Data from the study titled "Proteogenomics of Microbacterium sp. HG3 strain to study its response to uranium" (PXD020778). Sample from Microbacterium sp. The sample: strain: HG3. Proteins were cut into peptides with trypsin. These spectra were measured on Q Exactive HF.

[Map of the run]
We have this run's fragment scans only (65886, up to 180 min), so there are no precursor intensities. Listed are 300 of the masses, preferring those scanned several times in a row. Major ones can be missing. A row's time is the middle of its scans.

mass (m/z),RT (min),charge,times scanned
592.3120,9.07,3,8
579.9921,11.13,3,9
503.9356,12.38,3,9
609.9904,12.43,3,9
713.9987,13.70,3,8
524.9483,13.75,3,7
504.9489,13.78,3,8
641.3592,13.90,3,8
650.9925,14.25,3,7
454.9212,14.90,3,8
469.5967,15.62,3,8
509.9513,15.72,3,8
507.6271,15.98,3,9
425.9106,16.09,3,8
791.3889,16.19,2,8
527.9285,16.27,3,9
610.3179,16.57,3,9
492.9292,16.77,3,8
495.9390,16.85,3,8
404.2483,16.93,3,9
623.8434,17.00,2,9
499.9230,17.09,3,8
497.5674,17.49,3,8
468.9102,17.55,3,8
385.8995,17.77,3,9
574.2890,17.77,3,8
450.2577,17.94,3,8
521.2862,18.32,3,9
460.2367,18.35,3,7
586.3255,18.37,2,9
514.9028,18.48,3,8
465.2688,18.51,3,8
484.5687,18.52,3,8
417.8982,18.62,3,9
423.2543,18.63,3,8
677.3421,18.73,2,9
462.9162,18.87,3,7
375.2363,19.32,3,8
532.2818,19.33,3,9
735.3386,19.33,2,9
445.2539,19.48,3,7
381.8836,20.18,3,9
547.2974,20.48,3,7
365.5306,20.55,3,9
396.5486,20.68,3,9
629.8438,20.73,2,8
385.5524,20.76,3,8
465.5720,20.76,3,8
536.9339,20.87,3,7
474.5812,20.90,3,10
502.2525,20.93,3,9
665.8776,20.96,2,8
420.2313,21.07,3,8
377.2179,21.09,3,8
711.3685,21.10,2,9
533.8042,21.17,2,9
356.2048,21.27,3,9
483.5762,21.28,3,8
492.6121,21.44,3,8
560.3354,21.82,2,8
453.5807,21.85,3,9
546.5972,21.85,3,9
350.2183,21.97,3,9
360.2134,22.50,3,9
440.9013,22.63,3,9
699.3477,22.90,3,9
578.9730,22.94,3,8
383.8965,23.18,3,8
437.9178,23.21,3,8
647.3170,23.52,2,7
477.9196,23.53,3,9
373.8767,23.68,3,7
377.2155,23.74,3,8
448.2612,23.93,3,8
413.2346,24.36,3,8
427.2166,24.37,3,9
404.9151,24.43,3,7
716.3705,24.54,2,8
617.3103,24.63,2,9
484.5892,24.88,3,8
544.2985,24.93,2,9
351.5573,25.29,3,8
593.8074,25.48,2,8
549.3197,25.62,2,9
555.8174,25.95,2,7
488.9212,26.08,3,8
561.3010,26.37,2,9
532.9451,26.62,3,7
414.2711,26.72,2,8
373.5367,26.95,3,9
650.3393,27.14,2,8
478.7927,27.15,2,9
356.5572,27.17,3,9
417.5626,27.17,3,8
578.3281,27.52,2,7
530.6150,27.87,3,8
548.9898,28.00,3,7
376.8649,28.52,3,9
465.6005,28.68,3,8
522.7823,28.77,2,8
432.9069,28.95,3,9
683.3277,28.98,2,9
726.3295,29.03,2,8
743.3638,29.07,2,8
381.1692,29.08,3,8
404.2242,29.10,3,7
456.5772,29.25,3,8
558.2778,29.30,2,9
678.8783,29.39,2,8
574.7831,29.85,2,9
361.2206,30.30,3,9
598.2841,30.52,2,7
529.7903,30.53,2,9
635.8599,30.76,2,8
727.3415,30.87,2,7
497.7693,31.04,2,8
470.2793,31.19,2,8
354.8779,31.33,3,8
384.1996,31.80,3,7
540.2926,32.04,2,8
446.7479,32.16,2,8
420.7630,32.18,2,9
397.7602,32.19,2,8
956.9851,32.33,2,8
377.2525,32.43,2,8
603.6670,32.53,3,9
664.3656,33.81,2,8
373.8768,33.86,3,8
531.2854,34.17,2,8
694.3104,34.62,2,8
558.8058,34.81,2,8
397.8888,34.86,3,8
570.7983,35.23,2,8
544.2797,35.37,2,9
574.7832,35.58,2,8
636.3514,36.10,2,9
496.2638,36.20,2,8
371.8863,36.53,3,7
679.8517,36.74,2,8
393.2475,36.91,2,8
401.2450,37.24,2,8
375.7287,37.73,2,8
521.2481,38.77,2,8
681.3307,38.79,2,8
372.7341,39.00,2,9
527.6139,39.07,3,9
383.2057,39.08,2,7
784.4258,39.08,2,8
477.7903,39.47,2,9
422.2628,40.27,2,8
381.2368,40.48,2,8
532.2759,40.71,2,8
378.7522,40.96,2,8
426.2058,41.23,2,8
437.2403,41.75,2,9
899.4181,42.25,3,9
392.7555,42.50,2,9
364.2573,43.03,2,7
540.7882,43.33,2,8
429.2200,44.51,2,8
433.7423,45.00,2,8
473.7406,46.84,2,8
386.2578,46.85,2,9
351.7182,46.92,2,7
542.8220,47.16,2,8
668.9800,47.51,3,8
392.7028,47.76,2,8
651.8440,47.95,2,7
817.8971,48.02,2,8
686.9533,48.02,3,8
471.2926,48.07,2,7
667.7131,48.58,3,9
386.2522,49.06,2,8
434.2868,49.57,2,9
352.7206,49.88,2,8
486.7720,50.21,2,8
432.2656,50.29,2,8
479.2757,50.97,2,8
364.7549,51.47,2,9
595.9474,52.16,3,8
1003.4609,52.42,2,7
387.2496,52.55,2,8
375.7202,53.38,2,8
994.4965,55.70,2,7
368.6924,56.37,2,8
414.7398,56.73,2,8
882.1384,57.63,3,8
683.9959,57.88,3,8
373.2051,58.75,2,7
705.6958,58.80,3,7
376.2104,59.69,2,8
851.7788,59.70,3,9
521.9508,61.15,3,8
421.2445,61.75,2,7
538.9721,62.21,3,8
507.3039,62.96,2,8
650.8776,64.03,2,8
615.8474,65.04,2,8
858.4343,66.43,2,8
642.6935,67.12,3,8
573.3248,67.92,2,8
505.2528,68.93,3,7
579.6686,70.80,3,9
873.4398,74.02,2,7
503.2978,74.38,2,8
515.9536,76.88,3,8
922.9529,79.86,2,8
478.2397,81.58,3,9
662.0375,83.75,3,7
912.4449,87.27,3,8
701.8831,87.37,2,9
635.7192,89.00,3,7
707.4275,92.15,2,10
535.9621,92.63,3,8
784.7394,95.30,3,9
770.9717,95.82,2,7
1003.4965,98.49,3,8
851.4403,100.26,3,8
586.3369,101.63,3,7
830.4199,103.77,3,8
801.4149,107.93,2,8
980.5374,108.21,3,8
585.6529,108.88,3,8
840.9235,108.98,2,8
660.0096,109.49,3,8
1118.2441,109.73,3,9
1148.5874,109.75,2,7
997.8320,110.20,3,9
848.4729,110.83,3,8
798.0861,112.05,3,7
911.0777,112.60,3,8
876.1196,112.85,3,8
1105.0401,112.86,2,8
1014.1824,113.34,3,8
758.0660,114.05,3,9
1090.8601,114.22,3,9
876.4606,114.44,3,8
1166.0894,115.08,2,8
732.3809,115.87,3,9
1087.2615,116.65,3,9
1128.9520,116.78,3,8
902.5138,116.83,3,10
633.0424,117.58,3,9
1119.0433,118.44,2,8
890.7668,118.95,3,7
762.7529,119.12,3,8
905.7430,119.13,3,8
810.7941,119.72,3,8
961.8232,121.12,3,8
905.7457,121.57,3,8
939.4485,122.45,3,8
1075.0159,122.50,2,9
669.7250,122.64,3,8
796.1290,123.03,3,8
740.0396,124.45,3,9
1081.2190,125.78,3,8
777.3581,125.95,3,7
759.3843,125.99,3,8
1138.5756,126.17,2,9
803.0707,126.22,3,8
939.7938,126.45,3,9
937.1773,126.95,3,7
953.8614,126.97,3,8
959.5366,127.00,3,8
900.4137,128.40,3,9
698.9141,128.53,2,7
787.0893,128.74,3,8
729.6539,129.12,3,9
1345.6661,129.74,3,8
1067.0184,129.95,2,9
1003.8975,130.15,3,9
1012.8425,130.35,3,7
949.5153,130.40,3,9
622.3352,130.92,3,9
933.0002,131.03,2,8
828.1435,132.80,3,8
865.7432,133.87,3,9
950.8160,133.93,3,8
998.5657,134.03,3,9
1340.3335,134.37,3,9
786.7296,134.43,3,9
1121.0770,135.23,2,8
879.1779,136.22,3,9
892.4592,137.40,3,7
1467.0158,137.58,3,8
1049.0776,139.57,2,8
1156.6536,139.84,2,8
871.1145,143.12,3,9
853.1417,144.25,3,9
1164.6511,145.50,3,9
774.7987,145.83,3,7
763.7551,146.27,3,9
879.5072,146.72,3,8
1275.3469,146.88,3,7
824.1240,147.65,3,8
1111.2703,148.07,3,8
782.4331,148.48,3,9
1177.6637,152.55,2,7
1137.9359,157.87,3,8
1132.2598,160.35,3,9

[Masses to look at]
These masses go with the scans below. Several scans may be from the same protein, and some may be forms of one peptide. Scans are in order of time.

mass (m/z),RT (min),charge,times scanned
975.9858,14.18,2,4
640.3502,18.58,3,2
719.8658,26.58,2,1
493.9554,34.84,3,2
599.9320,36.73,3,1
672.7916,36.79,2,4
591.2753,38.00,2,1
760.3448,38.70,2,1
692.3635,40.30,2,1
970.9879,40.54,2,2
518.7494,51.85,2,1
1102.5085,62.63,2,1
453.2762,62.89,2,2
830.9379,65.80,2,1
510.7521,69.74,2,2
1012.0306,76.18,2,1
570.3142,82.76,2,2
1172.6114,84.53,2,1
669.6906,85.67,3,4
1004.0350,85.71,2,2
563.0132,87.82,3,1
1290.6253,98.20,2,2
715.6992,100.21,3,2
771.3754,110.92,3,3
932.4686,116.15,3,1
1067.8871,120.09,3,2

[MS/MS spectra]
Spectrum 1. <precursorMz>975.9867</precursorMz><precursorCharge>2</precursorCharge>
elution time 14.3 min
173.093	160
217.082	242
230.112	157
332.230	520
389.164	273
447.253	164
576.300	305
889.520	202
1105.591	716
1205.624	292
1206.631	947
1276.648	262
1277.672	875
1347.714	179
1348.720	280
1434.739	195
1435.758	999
Matches:
1. ATDTQSAATSQLTVEDGKK | strong
Assignments:
* 332.230 = y3+
* 576.300 = y5+
* 1205.624 = y11+
* 1348.720 = y13+ isotope
* 389.164 = b4+
* 1434.739 = y14+
* 1347.714 = y13+
* 447.253 = y4+
* 173.093 = b2+
* 230.112 = int(SAA)

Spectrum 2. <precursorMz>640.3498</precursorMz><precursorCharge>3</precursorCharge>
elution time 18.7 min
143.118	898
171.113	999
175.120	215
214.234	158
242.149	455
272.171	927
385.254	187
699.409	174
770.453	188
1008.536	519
Matches:
1. VAAAAEAHEVTVAEGKPIR | strong
Assignments:
* 171.113 = b2+
* 143.118 = a2+
* 242.149 = b3+
* 175.120 = y1+
* 770.453 = y7+
* 385.254 = y3+
* 699.409 = y6+

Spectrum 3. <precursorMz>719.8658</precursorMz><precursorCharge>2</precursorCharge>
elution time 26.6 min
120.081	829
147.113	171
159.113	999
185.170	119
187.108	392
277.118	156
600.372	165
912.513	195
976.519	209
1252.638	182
Matches:
1. SVFESAAM[+15.9949]PDKLK | strong
Protein: DNA gyrase subunit B (gyrB, A0AAJ5VBE1, Microbacterium maritypicum)
Assignments:
* 159.113 = a2+
* 120.081 = imm F
* 187.108 = b2+
* 976.519 = y9+
* 912.513 = y9-CH4SO+
* 147.113 = y1+
* 600.372 = y5+
* 277.118 = int(FE)

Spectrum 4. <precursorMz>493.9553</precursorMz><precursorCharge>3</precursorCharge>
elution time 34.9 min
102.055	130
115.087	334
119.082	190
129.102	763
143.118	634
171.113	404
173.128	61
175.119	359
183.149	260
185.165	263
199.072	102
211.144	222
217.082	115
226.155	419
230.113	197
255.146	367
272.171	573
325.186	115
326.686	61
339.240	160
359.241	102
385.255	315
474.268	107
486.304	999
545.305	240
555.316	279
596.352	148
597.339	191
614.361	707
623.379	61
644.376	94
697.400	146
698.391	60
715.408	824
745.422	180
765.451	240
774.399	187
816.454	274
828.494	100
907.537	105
Matches:
1. PKISEPLTQTLPR | very strong
Assignments:
* 486.304 = y4+
* 715.408 = y6+
* 614.361 = y5+
* 272.171 = y2+
* 226.155 = b2+
* 255.146 = y2-NH3+
* 175.119 = y1+
* 385.255 = y3+
* 555.316 = b5+
* 183.149 = int(PL-CO)
* 765.451 = b7+
* 211.144 = int(PL)
* 230.113 = int(TQ)
* 597.339 = y5-NH3+
* 339.240 = b3+
* 596.352 = y5-H2O+
* 697.400 = y6-H2O+
* 102.055 = imm E
* 217.082 = int(SE)
* 907.537 = y8-H2O+
* 199.072 = int(SE-H2O)
* 828.494 = y7+
* 644.376 = b12-H2O++
* 326.686 = b6++
* 698.391 = y6-NH3+

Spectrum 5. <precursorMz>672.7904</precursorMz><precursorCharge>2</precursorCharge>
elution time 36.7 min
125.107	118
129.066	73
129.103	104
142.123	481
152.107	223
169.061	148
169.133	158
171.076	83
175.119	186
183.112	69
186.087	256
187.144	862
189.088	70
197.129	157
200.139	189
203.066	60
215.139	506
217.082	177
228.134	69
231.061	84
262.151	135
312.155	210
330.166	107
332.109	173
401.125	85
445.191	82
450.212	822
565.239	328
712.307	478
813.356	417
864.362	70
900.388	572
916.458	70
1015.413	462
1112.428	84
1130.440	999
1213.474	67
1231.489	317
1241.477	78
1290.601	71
Matches:
1. LTDDSTFDGMSR | very strong
Assignments:
* 1130.440 = y10+
* 187.144 = a2+
* 450.212 = y4+
* 900.388 = y8+
* 215.139 = b2+
* 712.307 = y6+
* 1015.413 = y9+
* 813.356 = y7+
* 565.239 = y5+
* 1231.489 = y11+
* 312.155 = b3-H2O+
* 175.119 = y1+
* 217.082 = int(TD)
* 332.109 = int(TDD)
* 197.129 = b2-H2O+
* 262.151 = y2+
* 330.166 = b3+
* 231.061 = int(DD)
* 1112.428 = y10-H2O+
* 171.076 = int(ST-H2O)
* 445.191 = b4+
* 189.088 = int(ST)
* 1213.474 = y11-H2O+
* 203.066 = int(DS)

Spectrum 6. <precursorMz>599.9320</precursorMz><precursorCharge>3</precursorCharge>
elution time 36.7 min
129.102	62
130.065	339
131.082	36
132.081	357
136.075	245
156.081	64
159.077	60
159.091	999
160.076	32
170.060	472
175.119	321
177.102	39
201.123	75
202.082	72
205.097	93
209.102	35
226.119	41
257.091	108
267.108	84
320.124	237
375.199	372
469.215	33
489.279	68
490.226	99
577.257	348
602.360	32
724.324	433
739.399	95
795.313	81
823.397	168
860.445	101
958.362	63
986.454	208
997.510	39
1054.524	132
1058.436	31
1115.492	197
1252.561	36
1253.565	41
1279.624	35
Matches:
1. WSNSAHEYVFSDAER | very strong
Protein: DNA gyrase subunit B (gyrB, A0AAJ5VBE1, Microbacterium maritypicum)
Assignments:
* 159.091 = imm W
* 724.324 = y6+
* 375.199 = y3+
* 577.257 = y5+
* 175.119 = y1+
* 136.075 = imm Y
* 986.454 = y8+
* 1115.492 = y9+
* 823.397 = y7+
* 490.226 = y4+
* 267.108 = int(HE)
* 795.313 = b7-NH3+
* 202.082 = int(SN)
* 958.362 = b8-NH3+
* 159.077 = int(SA)
* 1253.565 = y10+ isotope
* 131.082 = int(SA-CO)
* 1252.561 = y10+
* 209.102 = int(AH)
Likely also present: FGDLSPQGHEEIAAATR, 3+, precursor 600.29. Ions: b2+ 205.097, b3+ 320.124, y5+ 489.279, y6+ 602.360, y8+ 860.445, y9+ 997.510, y10+ 1054.524

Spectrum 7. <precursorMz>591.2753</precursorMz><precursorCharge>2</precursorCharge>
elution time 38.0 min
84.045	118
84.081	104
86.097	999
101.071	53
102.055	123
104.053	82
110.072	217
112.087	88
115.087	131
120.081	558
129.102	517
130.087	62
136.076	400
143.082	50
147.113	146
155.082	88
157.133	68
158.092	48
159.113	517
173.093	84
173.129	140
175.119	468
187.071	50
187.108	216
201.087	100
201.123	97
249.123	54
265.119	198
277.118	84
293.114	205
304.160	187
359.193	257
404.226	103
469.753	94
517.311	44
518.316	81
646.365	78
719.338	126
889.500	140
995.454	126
Compared with scan 3, this peptide measures about 257.18 Da lighter. The peaks in common include scan 3's b2+ and y1+. Shifted by that mass: that scan's y9+ to 719.338 (y7+ here).
Matches:
1. SVFESAAMPDK | strong
Protein: DNA gyrase subunit B (gyrB, A0AAJ5VBE1, Microbacterium maritypicum)
Assignments:
* 120.081 = imm F
* 129.102 = y1-H2O+
* 159.113 = a2+
* 359.193 = y3+
* 187.108 = b2+
* 147.113 = y1+
* 719.338 = y7+
* 995.454 = y9+
* 102.055 = imm E
* 84.045 = imm E-H2O
* 84.081 = imm K-NH3
* 104.053 = imm M
* 130.087 = y1-NH3+

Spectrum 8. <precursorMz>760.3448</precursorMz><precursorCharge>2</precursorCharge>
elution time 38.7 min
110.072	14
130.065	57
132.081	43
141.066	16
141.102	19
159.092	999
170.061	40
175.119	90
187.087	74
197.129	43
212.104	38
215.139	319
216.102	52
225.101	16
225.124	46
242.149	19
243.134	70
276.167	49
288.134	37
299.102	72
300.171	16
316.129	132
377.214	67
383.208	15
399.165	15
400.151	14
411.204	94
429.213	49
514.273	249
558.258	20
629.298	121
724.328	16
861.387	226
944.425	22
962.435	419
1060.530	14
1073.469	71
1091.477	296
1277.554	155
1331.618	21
Matches:
1. ELWETTMDHTTR | very strong
Protein: DNA gyrase subunit B (gyrB, A0AAJ5VBE1, Microbacterium maritypicum)
Assignments:
* 159.092 = imm W
* 962.435 = y8+
* 215.139 = a2+
* 1091.477 = y9+
* 514.273 = y4+
* 861.387 = y7+
* 1277.554 = y10+
* 316.129 = int(WE)
* 629.298 = y5+
* 411.204 = b3-H2O+
* 175.119 = y1+
* 1073.469 = y9-H2O+
* 243.134 = b2+
* 377.214 = y3+
* 276.167 = y2+
* 429.213 = b3+
* 225.124 = b2-H2O+
* 288.134 = int(WE-CO)
* 944.425 = y8-H2O+
* 558.258 = b4+
* 300.171 = int(LW)
* 110.072 = imm H

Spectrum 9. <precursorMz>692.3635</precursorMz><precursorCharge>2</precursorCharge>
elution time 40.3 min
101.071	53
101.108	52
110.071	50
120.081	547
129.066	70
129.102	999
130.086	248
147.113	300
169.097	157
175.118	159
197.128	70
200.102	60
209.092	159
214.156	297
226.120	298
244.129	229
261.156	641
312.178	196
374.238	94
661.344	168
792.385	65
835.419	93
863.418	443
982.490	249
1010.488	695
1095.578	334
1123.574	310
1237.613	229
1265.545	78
Matches:
1. TRFQQMAFLNK | very strong
Protein: DNA gyrase subunit B (gyrB, A0AAJ5VBE1, Microbacterium maritypicum)
Assignments:
* 129.102 = y1-H2O+
* 1010.488 = b8+
* 261.156 = y2+
* 120.081 = imm F
* 863.418 = b7+
* 1095.578 = a9+
* 1123.574 = b9+
* 147.113 = y1+
* 982.490 = a8+
* 130.086 = y1-NH3+
* 1237.613 = b10+
* 244.129 = y2-NH3+
* 661.344 = b5+
* 374.238 = y3+
* 835.419 = a7+
* 792.385 = b6+
* 101.071 = imm Q
* 101.108 = imm K

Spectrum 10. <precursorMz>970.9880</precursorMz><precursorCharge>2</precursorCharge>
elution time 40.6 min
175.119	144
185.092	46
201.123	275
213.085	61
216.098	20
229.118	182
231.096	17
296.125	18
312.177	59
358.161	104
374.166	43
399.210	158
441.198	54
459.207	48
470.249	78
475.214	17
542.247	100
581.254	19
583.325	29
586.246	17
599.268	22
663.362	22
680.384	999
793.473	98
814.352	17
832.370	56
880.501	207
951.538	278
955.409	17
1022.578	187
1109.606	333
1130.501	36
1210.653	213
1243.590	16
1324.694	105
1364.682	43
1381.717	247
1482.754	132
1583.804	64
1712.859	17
Matches:
1. DIETTGNTSAASIPLASHR | very strong
Protein: Ketoacyl-ACP synthase III (NMQ05_08235, A0ACD4BAV6, Microbacterium maritypicum)
Assignments:
* 680.384 = y6+
* 1109.606 = y11+
* 951.538 = y9+
* 201.123 = a2+
* 1381.717 = y14+
* 1210.653 = y12+
* 880.501 = y8+
* 1022.578 = y10+
* 229.118 = b2+
* 399.210 = y3+
* 175.119 = y1+
* 1482.754 = y15+
* 1324.694 = y13+
* 358.161 = b3+
* 542.247 = b5-H2O+
* 793.473 = y7+
* 470.249 = y4+
* 1583.804 = y16+
* 213.085 = int(ET-H2O)
* 312.177 = y2+
* 832.370 = b8+
* 441.198 = b4-H2O+
* 459.207 = b4+
* 374.166 = int(TTGN)
* 1364.682 = y14-NH3+
* 1130.501 = b12-H2O+
* 583.325 = y5+
* 663.362 = y6-NH3+
* 599.268 = b6-H2O+
* 216.098 = int(NT)
* 814.352 = b8-H2O+
* 231.096 = int(ET)
* 1712.859 = y17+
* 1243.590 = b13-H2O+

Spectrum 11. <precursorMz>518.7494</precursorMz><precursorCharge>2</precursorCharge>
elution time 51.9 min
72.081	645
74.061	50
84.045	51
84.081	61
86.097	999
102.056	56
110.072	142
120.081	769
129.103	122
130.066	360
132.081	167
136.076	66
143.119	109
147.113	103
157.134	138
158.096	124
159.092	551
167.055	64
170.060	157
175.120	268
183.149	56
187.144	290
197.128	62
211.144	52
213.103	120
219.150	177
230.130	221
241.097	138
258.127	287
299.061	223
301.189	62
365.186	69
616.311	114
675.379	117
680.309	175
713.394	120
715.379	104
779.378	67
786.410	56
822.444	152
Matches:
1. WAVWEM[+15.9949]AK | very strong
Protein: Ketoacyl-ACP synthase III (NMQ05_08235, A0ACD4BAV6, Microbacterium maritypicum)
Assignments:
* 72.081 = imm V
* 159.092 = imm W
* 258.127 = b2+
* 230.130 = a2+
* 680.309 = y5+
* 129.103 = y1-H2O+
* 616.311 = y5-CH4SO+
* 715.379 = y6-CH4SO+
* 147.113 = y1+
* 365.186 = y3+
* 779.378 = y6+
* 301.189 = y3-CH4SO+
* 84.081 = imm K-NH3
* 786.410 = y7-CH4SO+
* 102.056 = imm E
* 84.045 = imm E-H2O

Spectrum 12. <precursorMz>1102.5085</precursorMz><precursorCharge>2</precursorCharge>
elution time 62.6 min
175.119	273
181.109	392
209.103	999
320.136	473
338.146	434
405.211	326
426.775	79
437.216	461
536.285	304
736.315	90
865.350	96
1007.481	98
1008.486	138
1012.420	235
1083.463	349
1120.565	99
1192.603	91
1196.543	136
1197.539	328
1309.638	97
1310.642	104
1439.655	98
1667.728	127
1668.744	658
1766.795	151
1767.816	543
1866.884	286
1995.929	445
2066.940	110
Matches:
1. HAEVVNDEIIAFESEDTER with an M+1 precursor | moderate
2. HAEVVN[+0.9840]DEIIAFESEDTER | very weak
The extra dalton could be deamidation or an isotope peak.
Protein: DNA gyrase subunit B (gyrB, A0AAJ5VBE1, Microbacterium maritypicum)
Assignments (best match):
* 209.103 = b2+
* 1668.744 = y14+ isotope
* 320.136 = b3-H2O+
* 437.216 = b4+
* 338.146 = b3+
* 181.109 = a2+
* 1083.463 = y9+
* 1197.539 = y10+ isotope
* 405.211 = y3+
* 536.285 = b5+
* 175.119 = y1+
* 1012.420 = y8+
* 1766.795 = y15+
* 1008.486 = b9+ isotope
* 1196.543 = y10+
* 1667.728 = y14+
* 1310.642 = y11+ isotope
* 1120.565 = b10+
* 1007.481 = b9+
* 1309.638 = y11+
* 865.350 = y7+
* 736.315 = y6+

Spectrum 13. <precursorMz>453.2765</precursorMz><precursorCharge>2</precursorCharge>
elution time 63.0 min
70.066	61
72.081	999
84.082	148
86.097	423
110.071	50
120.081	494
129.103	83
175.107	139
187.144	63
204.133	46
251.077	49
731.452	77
Matches:
1. KTLAGLFVG | weak
Assignments:
* 72.081 = imm V
* 120.081 = imm F
* 86.097 = imm L/I
* 84.082 = imm K-NH3
* 175.107 = y2+
* 731.452 = b7+

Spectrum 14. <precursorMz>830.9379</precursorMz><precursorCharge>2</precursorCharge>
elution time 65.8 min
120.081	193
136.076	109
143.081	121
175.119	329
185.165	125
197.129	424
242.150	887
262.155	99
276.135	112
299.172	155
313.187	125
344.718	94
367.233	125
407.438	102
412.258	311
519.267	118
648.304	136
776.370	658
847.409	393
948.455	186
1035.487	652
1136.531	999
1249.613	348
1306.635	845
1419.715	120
Matches:
1. AAVIGLTSTAGAEWASR | very strong
Protein: SDR family oxidoreductase (NMQ05_00885, A0ACD4B747, Microbacterium maritypicum)
Assignments:
* 1136.531 = y11+
* 242.150 = b3+
* 1306.635 = y13+
* 776.370 = y7+
* 1035.487 = y10+
* 847.409 = y8+
* 1249.613 = y12+
* 175.119 = y1+
* 412.258 = b5+
* 948.455 = y9+
* 648.304 = y5+
* 143.081 = b2+
* 1419.715 = y14+
* 519.267 = y4+
* 262.155 = y2+

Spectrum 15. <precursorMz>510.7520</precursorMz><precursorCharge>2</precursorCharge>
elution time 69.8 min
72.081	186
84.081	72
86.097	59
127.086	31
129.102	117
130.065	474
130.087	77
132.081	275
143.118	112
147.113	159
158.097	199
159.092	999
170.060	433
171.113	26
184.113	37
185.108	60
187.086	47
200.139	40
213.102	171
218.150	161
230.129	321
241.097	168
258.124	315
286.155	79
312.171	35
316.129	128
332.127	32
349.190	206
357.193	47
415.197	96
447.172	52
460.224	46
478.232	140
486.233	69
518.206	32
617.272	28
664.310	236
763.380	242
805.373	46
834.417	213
Compared with scan 11, the neutral mass is about 15.99 Da lighter. Shared peaks include scan 11's b2+ and y1+. Moved by the same mass: that scan's y3+ to 349.190, y5+ to 664.310, y6+ to 763.380.
Matches:
1. WAVWEMAK | very strong
Protein: Ketoacyl-ACP synthase III (NMQ05_08235, A0ACD4BAV6, Microbacterium maritypicum)
Assignments:
* 159.092 = imm W
* 230.129 = a2+
* 258.124 = b2+
* 763.380 = y6+
* 664.310 = y5+
* 834.417 = y7+
* 349.190 = y3+
* 72.081 = imm V
* 218.150 = y2+
* 147.113 = y1+
* 478.232 = y4+
* 316.129 = int(WE)
* 129.102 = y1-H2O+
* 143.118 = int(AV-CO)
* 415.197 = int(VWE)
* 286.155 = int(VW)
* 130.087 = y1-NH3+
* 84.081 = imm K-NH3
* 486.233 = int(AVWE)
* 447.172 = int(WEM)
* 357.193 = b3+
* 460.224 = y4-H2O+
* 200.139 = y2-H2O+
* 332.127 = int(EMA)
* 518.206 = int(WEMA)
* 171.113 = int(AV)

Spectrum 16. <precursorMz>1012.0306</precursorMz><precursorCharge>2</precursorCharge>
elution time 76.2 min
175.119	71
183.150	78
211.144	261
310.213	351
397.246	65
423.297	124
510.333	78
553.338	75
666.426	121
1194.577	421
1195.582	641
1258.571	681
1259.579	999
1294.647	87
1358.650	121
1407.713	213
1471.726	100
Matches:
1. GVSPLVLVPTYTM[+15.9949]STSQAR | weak
Assignments:
* 1259.579 = y11+ isotope
* 1258.571 = y11+
* 1194.577 = y11-CH4SO+
* 310.213 = int(PLV)
* 423.297 = int(PLVL)
* 666.426 = b7+
* 553.338 = b6+
* 175.119 = y1+
* 397.246 = int(VSPL)

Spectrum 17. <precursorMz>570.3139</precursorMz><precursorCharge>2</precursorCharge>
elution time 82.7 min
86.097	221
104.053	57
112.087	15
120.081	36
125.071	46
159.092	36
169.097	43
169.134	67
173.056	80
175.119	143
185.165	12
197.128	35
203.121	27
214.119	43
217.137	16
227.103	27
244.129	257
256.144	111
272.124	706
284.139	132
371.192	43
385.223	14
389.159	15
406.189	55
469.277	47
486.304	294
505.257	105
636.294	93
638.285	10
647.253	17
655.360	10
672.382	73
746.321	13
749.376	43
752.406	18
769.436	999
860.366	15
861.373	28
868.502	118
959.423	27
Matches:
1. DGVVPWPTLR | very strong
Protein: Ketoacyl-ACP synthase III (NMQ05_08235, A0ACD4BAV6, Microbacterium maritypicum)
Assignments:
* 769.436 = y6+
* 272.124 = b3+
* 486.304 = y4+
* 244.129 = a3+
* 86.097 = imm L/I
* 175.119 = y1+
* 284.139 = int(PW)
* 868.502 = y7+
* 256.144 = int(PW-CO)
* 173.056 = b2+
* 672.382 = y5+
* 169.134 = int(VP-CO)
* 469.277 = y4-NH3+
* 371.192 = b4+
* 159.092 = imm W
* 197.128 = int(VP)
* 752.406 = y6-NH3+
* 112.087 = imm R-NH3
* 385.223 = y6++
* 655.360 = y5-NH3+

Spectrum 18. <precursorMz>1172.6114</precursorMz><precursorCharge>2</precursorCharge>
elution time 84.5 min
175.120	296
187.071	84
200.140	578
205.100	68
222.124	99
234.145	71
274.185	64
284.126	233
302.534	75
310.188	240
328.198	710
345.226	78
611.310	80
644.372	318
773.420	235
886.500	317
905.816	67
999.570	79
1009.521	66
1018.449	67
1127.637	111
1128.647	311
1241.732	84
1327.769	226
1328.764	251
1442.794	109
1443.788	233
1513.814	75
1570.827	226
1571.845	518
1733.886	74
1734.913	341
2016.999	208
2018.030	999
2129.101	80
Matches:
1. AKQPGEYGADSIQILEGLEAVR | very strong
Protein: DNA gyrase subunit B (gyrB, A0AAJ5VBE1, Microbacterium maritypicum)
Assignments:
* 328.198 = b3+
* 200.140 = b2+
* 644.372 = y6+
* 886.500 = y8+
* 175.120 = y1+
* 1328.764 = y12+ isotope
* 310.188 = b3-H2O+
* 773.420 = y7+
* 284.126 = int(PGE)
* 1327.769 = y12+
* 1570.827 = y15+
* 2016.999 = y19+
* 1127.637 = y10+
* 1442.794 = y13+
* 187.071 = int(GE)
* 611.310 = b6+
* 999.570 = y9+
* 345.226 = y3+
* 1513.814 = y14+
* 1733.886 = y16+
* 274.185 = y2+

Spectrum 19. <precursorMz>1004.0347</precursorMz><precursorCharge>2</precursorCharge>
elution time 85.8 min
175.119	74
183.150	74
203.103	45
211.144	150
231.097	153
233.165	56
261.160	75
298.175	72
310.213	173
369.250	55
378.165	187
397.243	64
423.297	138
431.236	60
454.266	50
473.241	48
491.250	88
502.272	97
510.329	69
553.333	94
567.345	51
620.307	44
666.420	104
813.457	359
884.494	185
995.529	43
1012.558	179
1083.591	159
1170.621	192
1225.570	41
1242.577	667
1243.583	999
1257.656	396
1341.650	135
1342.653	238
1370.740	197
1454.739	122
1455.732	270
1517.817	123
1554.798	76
Matches:
1. GVSPLVLVPTYTMSTSQAR | strong
Assignments:
* 1243.583 = y11+ isotope
* 1242.577 = y11+
* 310.213 = int(PLV)
* 423.297 = int(PLVL)
* 1341.650 = y12+
* 1454.739 = y13+
* 666.420 = b7+
* 553.333 = b6+
* 175.119 = y1+
* 298.175 = int(SPL)
* 397.243 = int(VSPL)
* 454.266 = b5+
* 995.529 = p-NH3++

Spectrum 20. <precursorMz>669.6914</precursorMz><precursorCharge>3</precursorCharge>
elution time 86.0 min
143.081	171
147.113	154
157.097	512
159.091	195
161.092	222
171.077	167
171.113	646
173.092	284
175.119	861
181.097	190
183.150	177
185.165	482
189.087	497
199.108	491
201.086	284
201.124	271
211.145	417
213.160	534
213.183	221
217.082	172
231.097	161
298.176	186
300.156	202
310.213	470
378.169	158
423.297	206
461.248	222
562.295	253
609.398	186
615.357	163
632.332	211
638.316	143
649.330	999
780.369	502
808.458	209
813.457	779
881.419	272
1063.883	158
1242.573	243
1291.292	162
Matches:
1. GVSPLVLVPTYTMSTSQAR | strong
Assignments:
* 649.330 = y6+
* 175.119 = y1+
* 157.097 = b2+
* 780.369 = y7+
* 310.213 = int(PLV)
* 881.419 = y8+
* 562.295 = y5+
* 1242.573 = y11+
* 461.248 = y4+
* 423.297 = int(PLVL)
* 298.176 = int(SPL)

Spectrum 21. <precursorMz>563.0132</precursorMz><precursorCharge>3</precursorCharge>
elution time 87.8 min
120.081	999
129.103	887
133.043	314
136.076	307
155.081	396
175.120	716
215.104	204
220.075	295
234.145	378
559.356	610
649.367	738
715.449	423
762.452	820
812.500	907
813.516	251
Matches:
1. IGHDLLLLPGVTAVIR | strong
Protein: NUDIX domain-containing protein (PWF71_01060, A0AAJ5VBN6, Microbacterium maritypicum)
Assignments:
* 812.500 = y8+
* 762.452 = b7+
* 649.367 = b6+
* 175.120 = y1+
* 559.356 = y5+
* 715.449 = y7+
* 155.081 = int(PG)

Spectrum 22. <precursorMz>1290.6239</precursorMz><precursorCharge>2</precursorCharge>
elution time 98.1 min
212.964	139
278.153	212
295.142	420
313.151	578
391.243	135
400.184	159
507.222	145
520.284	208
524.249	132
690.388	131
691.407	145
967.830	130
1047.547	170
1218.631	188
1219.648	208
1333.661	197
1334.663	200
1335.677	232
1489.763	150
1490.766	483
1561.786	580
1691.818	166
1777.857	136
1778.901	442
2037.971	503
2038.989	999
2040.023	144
Matches: not identified

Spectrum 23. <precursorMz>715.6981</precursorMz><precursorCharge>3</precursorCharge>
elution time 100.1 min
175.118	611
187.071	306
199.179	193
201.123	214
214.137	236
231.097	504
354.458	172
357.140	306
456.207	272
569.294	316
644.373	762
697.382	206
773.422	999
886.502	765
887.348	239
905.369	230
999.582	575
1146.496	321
Compared with scan 18, this peptide measures about 199.14 Da lighter. Shared peaks include that scan's y1+, y6+, y7+, y8+ and y9+.
Matches:
1. QPGEYGADSIQILEGLEAVR | strong
Protein: DNA gyrase subunit B (gyrB, A0AAJ5VBE1, Microbacterium maritypicum)
Assignments:
* 773.422 = y7+
* 886.502 = y8+
* 644.373 = y6+
* 175.118 = y1+
* 999.582 = y9+
* 1146.496 = b11+
* 187.071 = int(GE)
* 887.348 = b9-H2O+
* 905.369 = b9+
* 201.123 = int(SI)

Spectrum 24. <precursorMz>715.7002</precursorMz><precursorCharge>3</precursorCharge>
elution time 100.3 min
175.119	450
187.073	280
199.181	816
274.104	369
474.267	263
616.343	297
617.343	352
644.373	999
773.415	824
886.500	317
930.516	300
The same precursor as scan 23 and at about the same time. Recurring here: that scan's y1+, y6+, y7+ and y8+.
Matches:
1. QPGEYGADSIQILEGLEAVR | strong
Protein: DNA gyrase subunit B (gyrB, A0AAJ5VBE1, Microbacterium maritypicum)
Assignments:
* 644.373 = y6+
* 773.415 = y7+
* 175.119 = y1+
* 274.104 = int(ADS)
* 886.500 = y8+
* 187.073 = int(GE)
* 474.267 = y4+

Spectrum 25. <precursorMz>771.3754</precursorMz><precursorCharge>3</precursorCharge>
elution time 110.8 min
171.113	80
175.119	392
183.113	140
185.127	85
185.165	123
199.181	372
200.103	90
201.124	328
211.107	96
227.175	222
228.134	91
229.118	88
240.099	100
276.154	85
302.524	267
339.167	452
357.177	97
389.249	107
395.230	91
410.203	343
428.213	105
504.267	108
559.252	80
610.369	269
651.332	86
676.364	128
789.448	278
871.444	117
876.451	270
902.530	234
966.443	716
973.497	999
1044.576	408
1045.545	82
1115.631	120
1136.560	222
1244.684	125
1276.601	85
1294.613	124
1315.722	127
Matches:
1. EVQAMIQAFGTGIGEEFDIEK | very strong
Protein: DNA gyrase subunit B (gyrB, A0AAJ5VBE1, Microbacterium maritypicum)
Assignments:
* 966.443 = y8+
* 339.167 = b3-H2O+
* 410.203 = b4-H2O+
* 201.124 = a2+
* 1136.560 = y10+
* 1294.613 = y12+
* 871.444 = b8+
* 504.267 = y4+
* 428.213 = b4+
* 357.177 = b3+
* 211.107 = b2-H2O+
* 228.134 = int(GIG)
* 229.118 = b2+
* 651.332 = y5+
* 276.154 = y2+
* 1276.601 = y12-H2O+
* 559.252 = b5+

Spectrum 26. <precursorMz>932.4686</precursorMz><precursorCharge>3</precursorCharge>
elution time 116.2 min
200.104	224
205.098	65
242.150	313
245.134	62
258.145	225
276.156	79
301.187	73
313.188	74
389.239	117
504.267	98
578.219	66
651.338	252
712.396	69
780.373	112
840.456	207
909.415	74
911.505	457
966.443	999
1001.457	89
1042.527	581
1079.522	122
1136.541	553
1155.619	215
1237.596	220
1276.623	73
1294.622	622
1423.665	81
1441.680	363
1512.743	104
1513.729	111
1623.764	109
Relative to scan 25, this peptide measures about 483.28 Da heavier. Recurring here: scan 25's y2+, y4+, y5+, y8+, y10+ and y12+. Shifted by that mass: scan 25's b2+ to 712.396 (b7+ here), b3+ to 840.456 (b8+ here), b4+ to 911.505 (b9+ here), b5+ to 1042.527 (b10+ here).
Matches:
1. ALGNKEVQAMIQAFGTGIGEEFDIEK | very strong
Protein: DNA gyrase subunit B (gyrB, A0AAJ5VBE1, Microbacterium maritypicum)
Assignments:
* 966.443 = y8+
* 1294.622 = y12+
* 1042.527 = b10+
* 1136.541 = y10+
* 911.505 = b9+
* 1441.680 = y13+
* 242.150 = b3+
* 651.338 = y5+
* 258.145 = y2-H2O+
* 200.104 = int(QA)
* 1237.596 = y11+
* 1155.619 = b11+
* 840.456 = b8+
* 1079.522 = y9+
* 389.239 = y3+
* 780.373 = y6+
* 1623.764 = y15-NH3+
* 1512.743 = y14+
* 504.267 = y4+
* 1423.665 = y13-H2O+
* 276.156 = y2+
* 909.415 = y7+
* 313.188 = int(IQA)
* 1276.623 = y12-H2O+
* 712.396 = b7+
* 205.098 = int(FG)
* 245.134 = int(MI)

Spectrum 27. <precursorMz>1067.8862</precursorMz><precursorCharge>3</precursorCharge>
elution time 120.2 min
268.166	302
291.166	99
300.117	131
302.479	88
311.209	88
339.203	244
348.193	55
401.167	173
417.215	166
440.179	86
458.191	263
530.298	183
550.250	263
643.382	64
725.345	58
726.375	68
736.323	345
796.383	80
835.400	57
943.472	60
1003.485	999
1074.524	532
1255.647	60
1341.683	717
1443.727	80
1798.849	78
Matches:
1. SISFLLGDGAGAALIGPSETPGIAPAVWGSDGSK with an M+3 precursor | weak
Protein: Ketoacyl-ACP synthase III (NMQ05_08235, A0ACD4BAV6, Microbacterium maritypicum), if the peptide is right
Assignments:
* 1003.485 = y10+
* 1341.683 = y14+
* 1074.524 = y11+
* 736.323 = y7+
* 268.166 = int(IGP)
* 550.250 = y6+
* 339.203 = int(PGIA)
* 530.298 = b5-H2O+
* 417.215 = b4-H2O+
* 291.166 = y3+
* 643.382 = b6-H2O+
* 835.400 = y8+
* 348.193 = int(ISF)

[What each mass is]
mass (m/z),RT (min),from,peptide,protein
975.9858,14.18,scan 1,ATDTQSAATSQLTVEDGKK,-
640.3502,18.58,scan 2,VAAAAEAHEVTVAEGKPIR,-
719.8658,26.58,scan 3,SVFESAAM[+15.9949]PDKLK,gyrB
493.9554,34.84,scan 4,PKISEPLTQTLPR,-
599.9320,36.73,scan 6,WSNSAHEYVFSDAER,gyrB
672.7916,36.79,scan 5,LTDDSTFDGMSR,-
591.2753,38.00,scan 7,SVFESAAMPDK,gyrB
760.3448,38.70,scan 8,ELWETTMDHTTR,gyrB
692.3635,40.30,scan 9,TRFQQMAFLNK,gyrB
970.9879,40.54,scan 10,DIETTGNTSAASIPLASHR,Ketoacyl-ACP synthase III (A0ACD4BAV6)
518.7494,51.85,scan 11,WAVWEM[+15.9949]AK,Ketoacyl-ACP synthase III (A0ACD4BAV6)
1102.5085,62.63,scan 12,HAEVVNDEIIAFESEDTER with an M+1 precursor (uncertain),gyrB
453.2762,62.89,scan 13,KTLAGLFVG (uncertain),-
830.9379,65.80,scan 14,AAVIGLTSTAGAEWASR,SDR family oxidoreductase (A0ACD4B747)
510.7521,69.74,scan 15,WAVWEMAK,Ketoacyl-ACP synthase III (A0ACD4BAV6)
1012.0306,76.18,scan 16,GVSPLVLVPTYTM[+15.9949]STSQAR (uncertain),-
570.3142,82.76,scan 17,DGVVPWPTLR,Ketoacyl-ACP synthase III (A0ACD4BAV6)
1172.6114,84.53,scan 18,AKQPGEYGADSIQILEGLEAVR,gyrB
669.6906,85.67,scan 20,GVSPLVLVPTYTMSTSQAR,-
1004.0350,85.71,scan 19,GVSPLVLVPTYTMSTSQAR,-
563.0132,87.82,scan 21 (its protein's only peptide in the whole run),IGHDLLLLPGVTAVIR,NUDIX domain-containing protein (A0AAJ5VBN6) (rests on one peptide)
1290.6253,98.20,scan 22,unknown,-
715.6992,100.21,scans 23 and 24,QPGEYGADSIQILEGLEAVR,gyrB
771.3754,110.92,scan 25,EVQAMIQAFGTGIGEEFDIEK,gyrB
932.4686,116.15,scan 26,ALGNKEVQAMIQAFGTGIGEEFDIEK,gyrB
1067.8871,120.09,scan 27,SISFLLGDGAGAALIGPSETPGIAPAVWGSDGSK with an M+3 precursor (uncertain),"Ketoacyl-ACP synthase III (A0ACD4BAV6), if the peptide is right"

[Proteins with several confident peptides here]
- Scans 3, 6, 7, 8, 9, 12, 18, 23, 24, 25 and 26: 10 peptides of DNA gyrase subunit B (gyrB, A0AAJ5VBE1, Microbacterium maritypicum). These scans cover residues 28-49, 219-229, 279-297, 445-457, 510-535, 587-601 and 634-645 of its 689 residues.
- Scans 10, 11, 15 and 17: 3 peptides of Ketoacyl-ACP synthase III (NMQ05_08235, A0ACD4BAV6, Microbacterium maritypicum). These scans cover residues 211-220, 229-236 and 283-301 of its 333 residues. Scan 27 may belong here too.